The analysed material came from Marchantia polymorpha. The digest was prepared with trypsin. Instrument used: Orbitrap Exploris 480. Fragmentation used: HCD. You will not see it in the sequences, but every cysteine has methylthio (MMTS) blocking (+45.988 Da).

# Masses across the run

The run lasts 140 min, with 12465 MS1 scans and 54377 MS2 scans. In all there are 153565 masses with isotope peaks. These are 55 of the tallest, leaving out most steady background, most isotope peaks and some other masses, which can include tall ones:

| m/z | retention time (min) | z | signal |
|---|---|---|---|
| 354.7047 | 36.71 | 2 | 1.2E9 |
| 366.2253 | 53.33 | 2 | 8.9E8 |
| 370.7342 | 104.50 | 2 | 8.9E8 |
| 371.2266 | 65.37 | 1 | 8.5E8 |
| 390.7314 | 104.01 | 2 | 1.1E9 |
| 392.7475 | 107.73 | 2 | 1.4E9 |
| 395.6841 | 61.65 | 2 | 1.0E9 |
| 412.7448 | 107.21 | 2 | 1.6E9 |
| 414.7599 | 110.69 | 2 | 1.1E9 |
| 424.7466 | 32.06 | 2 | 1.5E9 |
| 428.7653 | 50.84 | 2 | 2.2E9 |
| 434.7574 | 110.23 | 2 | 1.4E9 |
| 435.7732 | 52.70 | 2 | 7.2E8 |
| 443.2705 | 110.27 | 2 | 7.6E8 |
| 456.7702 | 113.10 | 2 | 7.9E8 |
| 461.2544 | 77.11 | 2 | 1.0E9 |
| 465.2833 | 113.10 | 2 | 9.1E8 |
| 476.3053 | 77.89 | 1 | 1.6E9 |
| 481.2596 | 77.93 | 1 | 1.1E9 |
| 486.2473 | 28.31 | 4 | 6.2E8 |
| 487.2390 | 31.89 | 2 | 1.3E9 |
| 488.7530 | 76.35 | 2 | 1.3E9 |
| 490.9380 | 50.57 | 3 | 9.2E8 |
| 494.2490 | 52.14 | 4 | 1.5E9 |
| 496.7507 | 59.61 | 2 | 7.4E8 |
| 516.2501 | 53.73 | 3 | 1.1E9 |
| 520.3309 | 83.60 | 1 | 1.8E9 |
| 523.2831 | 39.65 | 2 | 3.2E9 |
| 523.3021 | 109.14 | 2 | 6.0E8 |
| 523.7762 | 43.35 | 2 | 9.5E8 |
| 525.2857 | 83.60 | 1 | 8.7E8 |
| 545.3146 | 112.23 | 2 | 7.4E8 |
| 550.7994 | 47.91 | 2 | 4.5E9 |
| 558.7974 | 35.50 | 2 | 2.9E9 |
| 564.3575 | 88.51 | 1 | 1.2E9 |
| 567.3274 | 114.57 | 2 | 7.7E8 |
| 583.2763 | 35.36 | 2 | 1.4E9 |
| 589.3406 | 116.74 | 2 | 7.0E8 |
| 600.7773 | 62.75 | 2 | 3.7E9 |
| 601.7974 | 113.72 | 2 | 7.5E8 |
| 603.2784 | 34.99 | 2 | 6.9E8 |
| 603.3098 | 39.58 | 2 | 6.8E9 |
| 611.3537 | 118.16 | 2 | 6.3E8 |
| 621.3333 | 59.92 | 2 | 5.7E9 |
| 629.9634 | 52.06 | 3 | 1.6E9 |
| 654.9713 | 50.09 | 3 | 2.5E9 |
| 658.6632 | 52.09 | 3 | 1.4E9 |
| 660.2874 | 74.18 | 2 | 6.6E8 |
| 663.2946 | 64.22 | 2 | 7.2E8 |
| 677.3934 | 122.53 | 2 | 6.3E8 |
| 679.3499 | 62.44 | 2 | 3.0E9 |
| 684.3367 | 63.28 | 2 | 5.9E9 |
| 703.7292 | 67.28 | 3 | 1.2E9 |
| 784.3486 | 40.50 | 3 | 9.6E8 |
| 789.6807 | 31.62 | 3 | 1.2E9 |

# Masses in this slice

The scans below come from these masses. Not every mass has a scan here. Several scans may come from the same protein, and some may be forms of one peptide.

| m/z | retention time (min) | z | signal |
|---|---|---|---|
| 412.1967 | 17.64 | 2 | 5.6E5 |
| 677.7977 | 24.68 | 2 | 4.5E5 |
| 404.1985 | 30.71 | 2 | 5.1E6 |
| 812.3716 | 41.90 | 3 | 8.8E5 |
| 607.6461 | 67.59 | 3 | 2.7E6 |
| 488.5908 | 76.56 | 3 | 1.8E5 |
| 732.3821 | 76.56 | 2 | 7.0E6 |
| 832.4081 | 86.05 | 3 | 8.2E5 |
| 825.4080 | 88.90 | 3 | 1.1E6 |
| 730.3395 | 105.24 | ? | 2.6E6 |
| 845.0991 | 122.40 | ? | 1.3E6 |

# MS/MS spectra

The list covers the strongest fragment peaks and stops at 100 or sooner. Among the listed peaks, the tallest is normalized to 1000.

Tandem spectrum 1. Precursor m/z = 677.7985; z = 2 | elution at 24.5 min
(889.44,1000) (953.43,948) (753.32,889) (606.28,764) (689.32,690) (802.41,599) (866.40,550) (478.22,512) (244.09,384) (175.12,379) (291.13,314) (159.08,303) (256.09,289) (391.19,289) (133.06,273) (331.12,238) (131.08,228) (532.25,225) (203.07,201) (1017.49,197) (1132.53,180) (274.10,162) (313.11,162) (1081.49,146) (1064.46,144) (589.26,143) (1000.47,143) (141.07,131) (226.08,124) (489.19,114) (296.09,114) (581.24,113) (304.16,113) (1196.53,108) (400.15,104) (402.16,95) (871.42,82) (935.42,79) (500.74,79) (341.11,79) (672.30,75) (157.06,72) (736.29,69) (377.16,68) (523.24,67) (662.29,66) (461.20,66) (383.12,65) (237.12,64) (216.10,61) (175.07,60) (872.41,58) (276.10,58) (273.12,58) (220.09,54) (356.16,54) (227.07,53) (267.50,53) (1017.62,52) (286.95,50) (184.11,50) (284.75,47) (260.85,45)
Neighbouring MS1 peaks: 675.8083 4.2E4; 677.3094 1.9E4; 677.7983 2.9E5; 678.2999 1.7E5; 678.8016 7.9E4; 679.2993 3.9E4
Likeliest peptide: ASDQSLM[Oxidation]QSSER - 99%
Annotation: a2 at 131.08, b2-18 at 141.07, int SS-18 at 157.06, b2 at 159.08, int SS at 175.07, y1 at 175.12, int SD at 203.07, int QS at 216.10, int DQ at 244.09, b3-18 at 256.09, b3 at 274.10, int M[Oxidation]Q at 276.10, y2 at 304.16, int SDQ-18 at 313.11, int SDQ at 331.12, y6^2 at 377.16, y3 at 391.19, b4 at 402.16, y4-17 at 461.20, y4 at 478.22, b5 at 489.19, y9-18^2 at 532.25, y5-17 at 589.26, y5 at 606.28, y6-64 at 689.32, y6-17 at 736.29, y6 at 753.32, y7-64 at 802.41, y7 at 866.40, y8-64 at 889.44, y8-18 at 935.42, y8 at 953.43, y9-64 at 1017.49, y9-17 at 1064.46, y9 at 1081.49, y10-64 at 1132.53, y10 at 1196.53

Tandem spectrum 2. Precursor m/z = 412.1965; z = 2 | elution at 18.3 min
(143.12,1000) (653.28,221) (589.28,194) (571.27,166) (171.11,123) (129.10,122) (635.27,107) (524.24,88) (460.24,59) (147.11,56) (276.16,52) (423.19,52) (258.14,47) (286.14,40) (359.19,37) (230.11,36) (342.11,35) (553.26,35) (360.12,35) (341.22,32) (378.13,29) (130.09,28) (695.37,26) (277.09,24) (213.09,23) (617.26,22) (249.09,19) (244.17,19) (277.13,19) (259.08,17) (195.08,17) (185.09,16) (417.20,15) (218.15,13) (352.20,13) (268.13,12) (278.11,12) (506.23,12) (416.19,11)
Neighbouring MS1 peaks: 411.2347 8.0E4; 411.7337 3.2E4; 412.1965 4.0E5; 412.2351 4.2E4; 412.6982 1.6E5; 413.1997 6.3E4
Likeliest peptide: GIETM[Oxidation]EK - 95%
Annotation: y1-18 at 129.10, y1-17 at 130.09, a2 at 143.12, y1 at 147.11, b2 at 171.11, int TM[Oxidation] at 249.09, y2-18 at 258.14, int M[Oxidation]E-18 at 259.08, y2 at 276.16, int M[Oxidation]E at 277.09, y3-64 at 359.19, int ETM[Oxidation]-18 at 360.12, int ETM[Oxidation] at 378.13, y3 at 423.19, y4-64 at 460.24, y4-18 at 506.23, y4 at 524.24, y5-64 at 589.28, y5-18 at 635.27, y5 at 653.28

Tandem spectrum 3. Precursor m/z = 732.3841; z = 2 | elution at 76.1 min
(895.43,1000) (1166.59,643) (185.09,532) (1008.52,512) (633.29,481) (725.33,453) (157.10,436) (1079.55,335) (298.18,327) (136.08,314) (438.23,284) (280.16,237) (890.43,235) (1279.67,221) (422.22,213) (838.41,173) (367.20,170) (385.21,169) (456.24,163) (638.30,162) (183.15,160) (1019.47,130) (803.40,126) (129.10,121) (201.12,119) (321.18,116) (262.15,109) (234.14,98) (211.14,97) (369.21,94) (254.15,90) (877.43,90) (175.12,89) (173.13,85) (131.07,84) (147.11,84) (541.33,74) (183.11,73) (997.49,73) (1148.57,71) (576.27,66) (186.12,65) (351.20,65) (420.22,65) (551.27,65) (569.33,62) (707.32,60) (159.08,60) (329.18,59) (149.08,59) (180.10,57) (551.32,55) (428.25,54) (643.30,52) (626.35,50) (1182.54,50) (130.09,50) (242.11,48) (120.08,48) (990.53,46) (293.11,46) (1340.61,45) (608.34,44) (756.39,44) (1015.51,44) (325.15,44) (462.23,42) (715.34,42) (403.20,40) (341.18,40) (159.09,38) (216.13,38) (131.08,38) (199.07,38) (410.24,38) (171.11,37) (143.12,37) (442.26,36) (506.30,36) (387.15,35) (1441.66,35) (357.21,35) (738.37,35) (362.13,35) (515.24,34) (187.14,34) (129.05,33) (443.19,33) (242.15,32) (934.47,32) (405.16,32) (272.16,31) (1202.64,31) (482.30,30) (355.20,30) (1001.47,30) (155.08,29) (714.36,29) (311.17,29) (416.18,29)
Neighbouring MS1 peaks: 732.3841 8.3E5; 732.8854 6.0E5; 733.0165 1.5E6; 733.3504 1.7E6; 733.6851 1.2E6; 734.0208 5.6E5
Likeliest peptide: SPLSALGISSETSSK - 99%
Annotation: y1-18 at 129.10, y1-17 at 130.09, int SA-28 at 131.08, int LG-28 at 143.12, y1 at 147.11, a2 at 157.10, int SA at 159.08, int LG at 171.11, int LS-28 at 173.13, int LS-18 at 183.11, int PL-28 at 183.15, b2 at 185.09, int LS at 201.12, int PL at 211.14, y2-18 at 216.13, y2 at 234.14, int ALG at 242.15, int LSA-18 at 254.15, int LSA at 272.16, b3-18 at 280.16, b3 at 298.18, y3 at 321.18, int SALG at 329.18, a4 at 357.21, b4-18 at 367.20, int PLSA at 369.21, b4 at 385.21, int SSET at 405.16, y4 at 422.22, a5 at 428.25, b5-18 at 438.23, b5 at 456.24, int PLSAL at 482.30, a6 at 541.33, y5 at 551.27, b6-18 at 551.32, b6 at 569.33, b7-18 at 608.34, b7 at 626.35, y6 at 638.30, y7-18 at 707.32, y7 at 725.33, y8 at 838.41, y9-18 at 877.43, y9 at 895.43, y10 at 1008.52, y11 at 1079.55, y12-18 at 1148.57, y12 at 1166.59, y13 at 1279.67

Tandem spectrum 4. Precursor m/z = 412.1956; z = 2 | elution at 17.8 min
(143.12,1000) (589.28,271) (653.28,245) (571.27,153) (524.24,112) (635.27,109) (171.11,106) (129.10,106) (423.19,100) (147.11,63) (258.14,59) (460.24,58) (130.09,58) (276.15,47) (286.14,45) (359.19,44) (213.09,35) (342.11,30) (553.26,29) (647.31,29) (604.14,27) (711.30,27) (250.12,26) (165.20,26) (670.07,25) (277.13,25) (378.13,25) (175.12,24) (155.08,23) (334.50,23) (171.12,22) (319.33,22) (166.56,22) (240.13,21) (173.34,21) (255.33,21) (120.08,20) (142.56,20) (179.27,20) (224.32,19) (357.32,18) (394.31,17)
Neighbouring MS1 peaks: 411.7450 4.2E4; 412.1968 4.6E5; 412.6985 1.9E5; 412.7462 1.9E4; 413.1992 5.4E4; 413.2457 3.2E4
Same precursor as scan 2 and at about the same time. Recurring here: that scan's b2, y1, y2, y3, y4 and y5.
Likeliest peptide: GIETM[Oxidation]EK - 90%
Annotation: y1-18 at 129.10, y1-17 at 130.09, a2 at 143.12, y1 at 147.11, b2 at 171.11, y2-18 at 258.14, y2 at 276.15, y3-64 at 359.19, int ETM[Oxidation] at 378.13, y3 at 423.19, y4-64 at 460.24, y4 at 524.24, y5-64 at 589.28, y5-18 at 635.27, y5 at 653.28

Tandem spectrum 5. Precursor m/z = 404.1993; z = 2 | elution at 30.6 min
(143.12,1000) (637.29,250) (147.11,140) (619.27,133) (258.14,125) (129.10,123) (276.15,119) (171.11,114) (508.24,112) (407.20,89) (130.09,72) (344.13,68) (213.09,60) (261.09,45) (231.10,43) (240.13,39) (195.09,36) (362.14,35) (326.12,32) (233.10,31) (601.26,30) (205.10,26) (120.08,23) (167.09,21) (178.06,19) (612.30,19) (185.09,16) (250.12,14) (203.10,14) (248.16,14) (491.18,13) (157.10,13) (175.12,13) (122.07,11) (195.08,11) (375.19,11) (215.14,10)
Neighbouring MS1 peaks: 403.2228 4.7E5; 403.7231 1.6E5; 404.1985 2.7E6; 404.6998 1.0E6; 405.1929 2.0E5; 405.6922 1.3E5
Relative to scan 4, the neutral mass is about 15.99 Da lighter. Shared peaks include that scan's b2, y1 and y2. Moved by the same mass: scan 4's y3 to 407.20, y4 to 508.24, y5 to 637.29.
Likeliest peptide: GIETMEK - 95%
Annotation: y1-18 at 129.10, y1-17 at 130.09, a2 at 143.12, y1 at 147.11, b2 at 171.11, int ET-28 at 203.10, int TM-28 at 205.10, int ET-18 at 213.09, int ET at 231.10, int TM at 233.10, y2-18 at 258.14, int ME at 261.09, y2 at 276.15, int ETM-18 at 344.13, int ETM at 362.14, y3 at 407.20, int ETME at 491.18, y4 at 508.24, y5-18 at 619.27, y5 at 637.29

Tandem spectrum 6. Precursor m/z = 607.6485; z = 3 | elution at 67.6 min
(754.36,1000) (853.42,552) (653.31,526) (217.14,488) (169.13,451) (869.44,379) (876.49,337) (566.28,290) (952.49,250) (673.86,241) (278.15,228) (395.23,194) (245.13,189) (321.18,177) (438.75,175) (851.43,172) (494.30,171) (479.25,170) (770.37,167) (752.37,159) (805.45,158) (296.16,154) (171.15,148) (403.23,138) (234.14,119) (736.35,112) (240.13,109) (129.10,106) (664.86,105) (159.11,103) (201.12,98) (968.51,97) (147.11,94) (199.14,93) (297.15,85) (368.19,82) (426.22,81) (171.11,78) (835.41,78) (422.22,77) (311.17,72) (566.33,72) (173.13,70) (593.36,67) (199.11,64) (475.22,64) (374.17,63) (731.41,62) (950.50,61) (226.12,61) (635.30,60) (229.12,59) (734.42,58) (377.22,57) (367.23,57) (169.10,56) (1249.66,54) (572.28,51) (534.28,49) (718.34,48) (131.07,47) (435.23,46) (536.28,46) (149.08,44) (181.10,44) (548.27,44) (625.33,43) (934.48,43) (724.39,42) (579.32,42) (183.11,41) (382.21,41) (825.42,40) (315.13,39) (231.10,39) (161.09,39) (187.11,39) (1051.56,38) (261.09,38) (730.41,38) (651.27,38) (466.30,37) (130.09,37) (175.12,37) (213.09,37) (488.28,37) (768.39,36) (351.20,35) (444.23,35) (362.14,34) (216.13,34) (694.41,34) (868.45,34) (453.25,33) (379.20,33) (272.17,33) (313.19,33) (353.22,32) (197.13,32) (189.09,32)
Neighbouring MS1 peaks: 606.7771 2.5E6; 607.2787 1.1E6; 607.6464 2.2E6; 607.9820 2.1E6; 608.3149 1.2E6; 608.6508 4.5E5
Likeliest peptide: LMETPPTVVVTSSGTSSK - 99%
Annotation: y1-18 at 129.10, y1-17 at 130.09, y1 at 147.11, y3^2 at 161.09, int TP-28 at 171.11, int VV-28 at 171.15, int TV-28 at 173.13, int TP-18 at 181.10, int TV-18 at 183.11, int TS at 189.09, int TP at 199.11, int VV at 199.14, int TV at 201.12, int ET-18 at 213.09, y2-18 at 216.13, a2 at 217.14, int ET at 231.10, y2 at 234.14, b2 at 245.13, int ME at 261.09, int TPP-18 at 278.15, int TPP at 296.16, y3 at 321.18, int MET at 362.14, b3 at 374.17, int PPTV at 395.23, y4 at 422.22, b4 at 475.22, y5 at 479.25, int PPTVV at 494.30, y6-18 at 548.27, y6 at 566.28, b5 at 572.28, int PPTVVV at 593.36, y7-18 at 635.30, y7 at 653.31, y14-18^2 at 664.86, y14^2 at 673.86, y15^2 at 724.39, y8-18 at 736.35, b7-18 at 752.37, y8 at 754.36, b7 at 770.37, y9-18 at 835.41, b8-18 at 851.43, y9 at 853.42, b8 at 869.44, y10-18 at 934.48, b9-18 at 950.50, y10 at 952.49, b9 at 968.51, y11 at 1051.56, y13 at 1249.66

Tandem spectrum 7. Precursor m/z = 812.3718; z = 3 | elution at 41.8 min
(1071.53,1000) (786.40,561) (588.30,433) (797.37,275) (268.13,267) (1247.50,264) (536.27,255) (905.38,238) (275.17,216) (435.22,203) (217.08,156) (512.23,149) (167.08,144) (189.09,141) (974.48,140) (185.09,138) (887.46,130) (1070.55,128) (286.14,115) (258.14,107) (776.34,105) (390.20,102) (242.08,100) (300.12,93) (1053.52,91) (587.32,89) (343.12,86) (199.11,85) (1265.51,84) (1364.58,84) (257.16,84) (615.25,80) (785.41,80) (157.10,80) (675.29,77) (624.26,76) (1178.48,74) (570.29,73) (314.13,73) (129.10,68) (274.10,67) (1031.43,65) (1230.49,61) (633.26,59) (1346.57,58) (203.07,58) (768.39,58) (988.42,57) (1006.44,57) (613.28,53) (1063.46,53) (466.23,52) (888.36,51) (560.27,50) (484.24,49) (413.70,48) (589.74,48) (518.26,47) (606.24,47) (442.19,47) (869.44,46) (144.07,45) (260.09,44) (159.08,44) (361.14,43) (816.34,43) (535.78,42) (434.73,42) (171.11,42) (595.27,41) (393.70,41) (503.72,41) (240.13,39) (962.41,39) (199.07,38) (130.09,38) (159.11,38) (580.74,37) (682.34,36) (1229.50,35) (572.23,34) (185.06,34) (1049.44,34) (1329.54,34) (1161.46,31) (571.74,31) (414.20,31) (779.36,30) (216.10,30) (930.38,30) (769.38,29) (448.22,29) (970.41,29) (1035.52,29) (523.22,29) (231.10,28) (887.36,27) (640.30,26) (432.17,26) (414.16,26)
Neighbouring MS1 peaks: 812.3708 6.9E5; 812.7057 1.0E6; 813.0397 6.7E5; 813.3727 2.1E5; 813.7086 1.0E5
Likeliest peptide: DTTNKDTETGDSVPSTPTPTN[Deamidated]QK - 99%
Annotation: y1-18 at 129.10, y1-17 at 130.09, int PS-28 at 157.10, int TG at 159.08, int PS-18 at 167.08, int TP-28 at 171.11, int DS-18 at 185.06, int PS at 185.09, a2 at 189.09, b2-18 at 199.07, int TP at 199.11, int DS at 203.07, int TN at 216.10, b2 at 217.08, int TE at 231.10, int GDS-18 at 242.08, y2-18 at 257.16, y2-17 at 258.14, int GDS at 260.09, int TGD at 274.10, y2 at 275.17, y5-17^2 at 286.14, b3-18 at 300.12, int PTN[Deamidated] at 314.13, int TGDS at 361.14, y3 at 390.20, y7^2 at 393.70, b4-18 at 414.16, b4 at 432.17, y8-18^2 at 435.22, int PTN[Deamidated]Q at 442.19, int PSTPT at 484.24, b9^2 at 503.72, int PTPTN[Deamidated] at 512.23, b10-18^2 at 523.22, y10^2 at 536.27, b5 at 560.27, y5-18 at 570.29, b11-18^2 at 580.74, y5 at 588.30, b11^2 at 589.74, b12-18^2 at 624.26, b12^2 at 633.26, int PTPTN[Deamidated]Q at 640.30, b6 at 675.29, y7-18 at 768.39, b7 at 776.34, y7 at 786.40, y8-18 at 869.44, b8-17 at 888.36, b8 at 905.38, y9 at 974.48, b9-18 at 988.42, b9 at 1006.44, y10-18 at 1053.52, b10 at 1063.46, y10 at 1071.53, b11-17 at 1161.46, b11 at 1178.48, b12-18 at 1247.50, b12 at 1265.51, b13-18 at 1346.57, b13 at 1364.58

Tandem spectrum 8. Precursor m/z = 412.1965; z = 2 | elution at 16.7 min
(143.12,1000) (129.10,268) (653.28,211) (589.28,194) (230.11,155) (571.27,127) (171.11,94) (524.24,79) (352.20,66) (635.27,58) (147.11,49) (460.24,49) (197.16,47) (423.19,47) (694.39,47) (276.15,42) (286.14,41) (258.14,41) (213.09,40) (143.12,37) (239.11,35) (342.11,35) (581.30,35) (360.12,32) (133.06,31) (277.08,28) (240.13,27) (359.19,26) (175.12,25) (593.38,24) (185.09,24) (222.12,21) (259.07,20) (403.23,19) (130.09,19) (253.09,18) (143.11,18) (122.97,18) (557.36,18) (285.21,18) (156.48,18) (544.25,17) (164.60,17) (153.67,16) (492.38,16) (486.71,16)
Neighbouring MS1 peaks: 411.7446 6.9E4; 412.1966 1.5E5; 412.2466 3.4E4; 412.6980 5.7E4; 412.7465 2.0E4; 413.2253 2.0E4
Same precursor as scan 2, but 2 min earlier. The peaks in common include that scan's b2, y1, y2, y3, y4 and y5.
Likeliest peptide: GIETM[Oxidation]EK - 90%
Annotation: y1-18 at 129.10, y1-17 at 130.09, a2 at 143.12, y1 at 147.11, b2 at 171.11, y2-18 at 258.14, int M[Oxidation]E-18 at 259.07, y2 at 276.15, int M[Oxidation]E at 277.08, y3-64 at 359.19, y3 at 423.19, y4-64 at 460.24, y4 at 524.24, y5-64 at 589.28, y5-18 at 635.27, y5 at 653.28

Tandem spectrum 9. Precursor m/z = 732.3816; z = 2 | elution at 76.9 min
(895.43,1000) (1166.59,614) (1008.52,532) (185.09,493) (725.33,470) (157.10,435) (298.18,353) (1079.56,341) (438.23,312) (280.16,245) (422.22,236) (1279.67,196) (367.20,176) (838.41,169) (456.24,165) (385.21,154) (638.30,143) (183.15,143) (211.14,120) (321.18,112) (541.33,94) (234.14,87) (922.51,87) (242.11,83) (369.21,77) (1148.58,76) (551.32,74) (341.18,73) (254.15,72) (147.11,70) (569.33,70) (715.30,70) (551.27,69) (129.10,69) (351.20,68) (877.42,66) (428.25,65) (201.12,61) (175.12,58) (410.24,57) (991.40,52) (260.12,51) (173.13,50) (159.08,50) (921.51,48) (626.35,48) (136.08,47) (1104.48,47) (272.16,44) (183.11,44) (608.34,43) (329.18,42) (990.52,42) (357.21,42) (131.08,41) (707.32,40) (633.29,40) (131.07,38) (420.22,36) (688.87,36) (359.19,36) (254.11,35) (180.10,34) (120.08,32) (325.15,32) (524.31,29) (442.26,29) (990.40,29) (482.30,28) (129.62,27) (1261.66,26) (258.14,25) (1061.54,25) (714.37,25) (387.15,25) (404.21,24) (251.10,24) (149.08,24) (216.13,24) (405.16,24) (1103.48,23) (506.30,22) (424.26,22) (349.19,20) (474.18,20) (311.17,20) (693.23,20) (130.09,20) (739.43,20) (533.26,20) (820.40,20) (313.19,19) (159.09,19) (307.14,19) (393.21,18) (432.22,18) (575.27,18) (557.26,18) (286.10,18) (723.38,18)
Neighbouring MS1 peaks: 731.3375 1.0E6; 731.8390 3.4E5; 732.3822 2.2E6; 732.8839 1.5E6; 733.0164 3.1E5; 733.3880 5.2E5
Same precursor as scan 3. Recurring here: scan 3's y6, y7, y8, y9, y10, y11, y12 and y13.
Likeliest peptide: SPLSALGISSETSSK - 99%
Annotation: y1-18 at 129.10, y1-17 at 130.09, int SA-28 at 131.08, y1 at 147.11, a2 at 157.10, int SA at 159.08, int LS-28 at 173.13, int LS-18 at 183.11, int PL-28 at 183.15, b2 at 185.09, int LS at 201.12, int PL at 211.14, y2-18 at 216.13, y2 at 234.14, int LSA-18 at 254.15, int GIS at 258.14, int LSA at 272.16, b3-18 at 280.16, b3 at 298.18, y3 at 321.18, int SALG at 329.18, a4 at 357.21, b4-18 at 367.20, int PLSA at 369.21, b4 at 385.21, y4-18 at 404.21, int SSET at 405.16, y4 at 422.22, a5 at 428.25, b5-18 at 438.23, b5 at 456.24, int PLSAL at 482.30, y5-18 at 533.26, a6 at 541.33, y5 at 551.27, b6-18 at 551.32, b6 at 569.33, b7-18 at 608.34, b7 at 626.35, y6 at 638.30, y14^2 at 688.87, y7-18 at 707.32, parent-18^2 at 723.38, y7 at 725.33, b8 at 739.43, y8-18 at 820.40, y8 at 838.41, y9-18 at 877.42, y9 at 895.43, y10 at 1008.52, y11-18 at 1061.54, y11 at 1079.56, y12-18 at 1148.58, y12 at 1166.59, y13-18 at 1261.66, y13 at 1279.67

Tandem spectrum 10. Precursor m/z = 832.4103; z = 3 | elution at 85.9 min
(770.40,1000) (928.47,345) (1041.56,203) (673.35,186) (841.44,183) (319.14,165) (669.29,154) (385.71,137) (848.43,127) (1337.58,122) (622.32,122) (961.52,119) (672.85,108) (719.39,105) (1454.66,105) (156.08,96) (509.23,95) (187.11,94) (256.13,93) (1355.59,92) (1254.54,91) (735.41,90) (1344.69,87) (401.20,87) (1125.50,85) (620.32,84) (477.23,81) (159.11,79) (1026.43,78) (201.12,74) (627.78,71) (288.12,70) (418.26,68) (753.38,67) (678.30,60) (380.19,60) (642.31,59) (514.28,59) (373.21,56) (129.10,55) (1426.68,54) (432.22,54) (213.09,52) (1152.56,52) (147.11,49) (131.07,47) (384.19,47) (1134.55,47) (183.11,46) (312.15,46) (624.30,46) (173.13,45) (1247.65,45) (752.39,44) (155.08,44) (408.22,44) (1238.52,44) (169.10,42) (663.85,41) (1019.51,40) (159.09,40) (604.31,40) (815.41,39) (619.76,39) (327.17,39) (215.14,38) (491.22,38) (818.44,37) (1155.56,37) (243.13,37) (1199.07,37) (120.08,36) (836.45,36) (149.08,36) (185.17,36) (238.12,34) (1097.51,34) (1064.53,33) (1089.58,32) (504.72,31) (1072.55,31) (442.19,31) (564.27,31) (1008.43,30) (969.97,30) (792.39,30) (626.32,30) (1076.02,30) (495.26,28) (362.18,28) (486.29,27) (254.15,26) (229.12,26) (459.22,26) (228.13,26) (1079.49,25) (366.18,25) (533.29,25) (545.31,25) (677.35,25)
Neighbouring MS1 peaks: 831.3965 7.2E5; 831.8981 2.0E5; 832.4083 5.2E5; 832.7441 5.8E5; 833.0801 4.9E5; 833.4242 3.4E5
Likeliest peptide: VSSANVDTETVETVISAPPVNSEK with a sodium ion in place of a proton (+21.982 Da); the site is not settled - 90%
Annotation: y1-18 at 129.10, y1 at 147.11, a2 at 159.11, b2-18 at 169.10, int TV-28 at 173.13, int TV-18 at 183.11, b2 at 187.11, int TV at 201.12, int VE at 229.12, b3-18 at 256.13, b4-18 at 327.17, y7^2 at 385.71, int PPVN at 408.22, b5-17 at 442.19, b5 at 459.22, y4 at 477.23, int PPVNS at 495.26, int PPVNSE at 624.30, y6 at 673.35, y13-17^2 at 677.35, y7-18 at 752.39, y7-17 at 753.38, y7 at 770.40, y8 at 841.44, y9 at 928.47, b10-18 at 1008.43, b10 at 1026.43, y10 at 1041.56, y20^2 at 1076.02, a11 at 1097.51, b11 at 1125.50, b12 at 1254.54, b13-18 at 1337.58, b13 at 1355.59, b14 at 1454.66

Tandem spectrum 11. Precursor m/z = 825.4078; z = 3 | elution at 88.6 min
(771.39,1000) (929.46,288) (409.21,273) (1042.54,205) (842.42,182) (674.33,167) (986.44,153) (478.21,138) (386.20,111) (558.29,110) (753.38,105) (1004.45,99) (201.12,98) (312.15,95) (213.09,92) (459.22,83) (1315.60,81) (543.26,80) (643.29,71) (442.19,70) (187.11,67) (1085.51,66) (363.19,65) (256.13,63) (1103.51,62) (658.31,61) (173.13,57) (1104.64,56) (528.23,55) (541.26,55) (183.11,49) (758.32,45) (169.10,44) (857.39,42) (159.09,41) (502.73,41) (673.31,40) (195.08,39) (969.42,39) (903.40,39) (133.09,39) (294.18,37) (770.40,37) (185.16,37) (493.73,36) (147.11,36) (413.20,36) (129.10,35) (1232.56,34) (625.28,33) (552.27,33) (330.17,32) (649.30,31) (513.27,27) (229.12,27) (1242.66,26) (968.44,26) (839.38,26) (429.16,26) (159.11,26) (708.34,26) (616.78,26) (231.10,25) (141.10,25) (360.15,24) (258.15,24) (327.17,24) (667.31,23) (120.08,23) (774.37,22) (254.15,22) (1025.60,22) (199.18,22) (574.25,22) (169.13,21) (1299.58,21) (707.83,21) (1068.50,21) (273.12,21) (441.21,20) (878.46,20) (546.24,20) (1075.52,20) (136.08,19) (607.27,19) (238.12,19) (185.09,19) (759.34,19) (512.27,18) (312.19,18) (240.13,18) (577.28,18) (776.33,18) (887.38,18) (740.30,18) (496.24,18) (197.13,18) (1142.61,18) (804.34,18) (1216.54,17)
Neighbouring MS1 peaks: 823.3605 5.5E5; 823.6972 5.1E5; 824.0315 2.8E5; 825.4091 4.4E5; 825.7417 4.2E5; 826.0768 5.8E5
Relative to scan 10, this peptide measures about 21.01 Da lighter. The peaks in common include that scan's b2, b5 and y1.
Likeliest peptide: VSSANVDTETVETVISAPPVN[Deamidated]SEK - 99%
Annotation: y1-18 at 129.10, y1 at 147.11, a2 at 159.11, b2-18 at 169.10, int PV-28 at 169.13, int TV-28 at 173.13, int TV-18 at 183.11, b2 at 187.11, int PV at 197.13, int TV at 201.12, int VE at 229.12, y4-17^2 at 231.10, b3-18 at 256.13, y2-18 at 258.15, int SAN at 273.12, int PPV at 294.18, int PVN[Deamidated] at 312.15, b4-18 at 327.17, int ETV at 330.17, int SSAN at 360.15, y3 at 363.19, y7^2 at 386.20, int PPVN[Deamidated] at 409.21, y8-17^2 at 413.20, b5-18 at 441.21, b5-17 at 442.19, b5 at 459.22, y4 at 478.21, int PPVN[Deamidated]S at 496.24, y10-17^2 at 513.27, int PVN[Deamidated]SE at 528.23, b6-17 at 541.26, b6 at 558.29, y5 at 577.28, int PPVN[Deamidated]SE at 625.28, b7 at 673.31, y6 at 674.33, y7-18 at 753.38, y7 at 771.39, b8 at 774.37, y8 at 842.42, b9 at 903.40, y9 at 929.46, b10-18 at 986.44, b10 at 1004.45, y10 at 1042.54, a11 at 1075.52, b11-18 at 1085.51, b11 at 1103.51, b12 at 1232.56, y12 at 1242.66, b13-18 at 1315.60

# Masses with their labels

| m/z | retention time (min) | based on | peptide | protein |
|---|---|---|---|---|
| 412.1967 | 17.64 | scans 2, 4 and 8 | GIETM[Oxidation]EK | Uncharacterized protein (A0A176VWK6) |
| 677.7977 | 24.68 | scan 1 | ASDQSLM[Oxidation]QSSER | Uncharacterized protein (A0A176VWK6) |
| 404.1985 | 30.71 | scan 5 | GIETMEK | Uncharacterized protein (A0A176VWK6) |
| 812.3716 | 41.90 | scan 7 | DTTNKDTETGDSVPSTPTPTN[Deamidated]QK | Uncharacterized protein (A0A176VWK6) |
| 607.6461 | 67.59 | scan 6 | LMETPPTVVVTSSGTSSK | Uncharacterized protein (A0A176VWK6) |
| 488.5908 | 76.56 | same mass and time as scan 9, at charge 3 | SPLSALGISSETSSK | Uncharacterized protein (A0A176VWK6) |
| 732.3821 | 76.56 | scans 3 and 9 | SPLSALGISSETSSK | Uncharacterized protein (A0A176VWK6) |
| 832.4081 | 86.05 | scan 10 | VSSANVDTETVETVISAPPVNSEK plus a sodium ion in place of a proton (+21.982 Da), site not determined | Uncharacterized protein (A0A176VWK6) |
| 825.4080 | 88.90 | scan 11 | VSSANVDTETVETVISAPPVN[Deamidated]SEK | Uncharacterized protein (A0A176VWK6) |
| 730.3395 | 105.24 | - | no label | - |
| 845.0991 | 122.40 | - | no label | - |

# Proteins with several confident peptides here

- Scans 1, 2, 3, 4, 5, 6, 7, 8, 9, 10 and 11: 6 peptides of Uncharacterized protein (AXG93_1823s1020, A0A176VWK6). These scans cover residues 899-913, 920-942, 946-963, 1019-1025, 1048-1059 and 1062-1085 of its 1905 residues.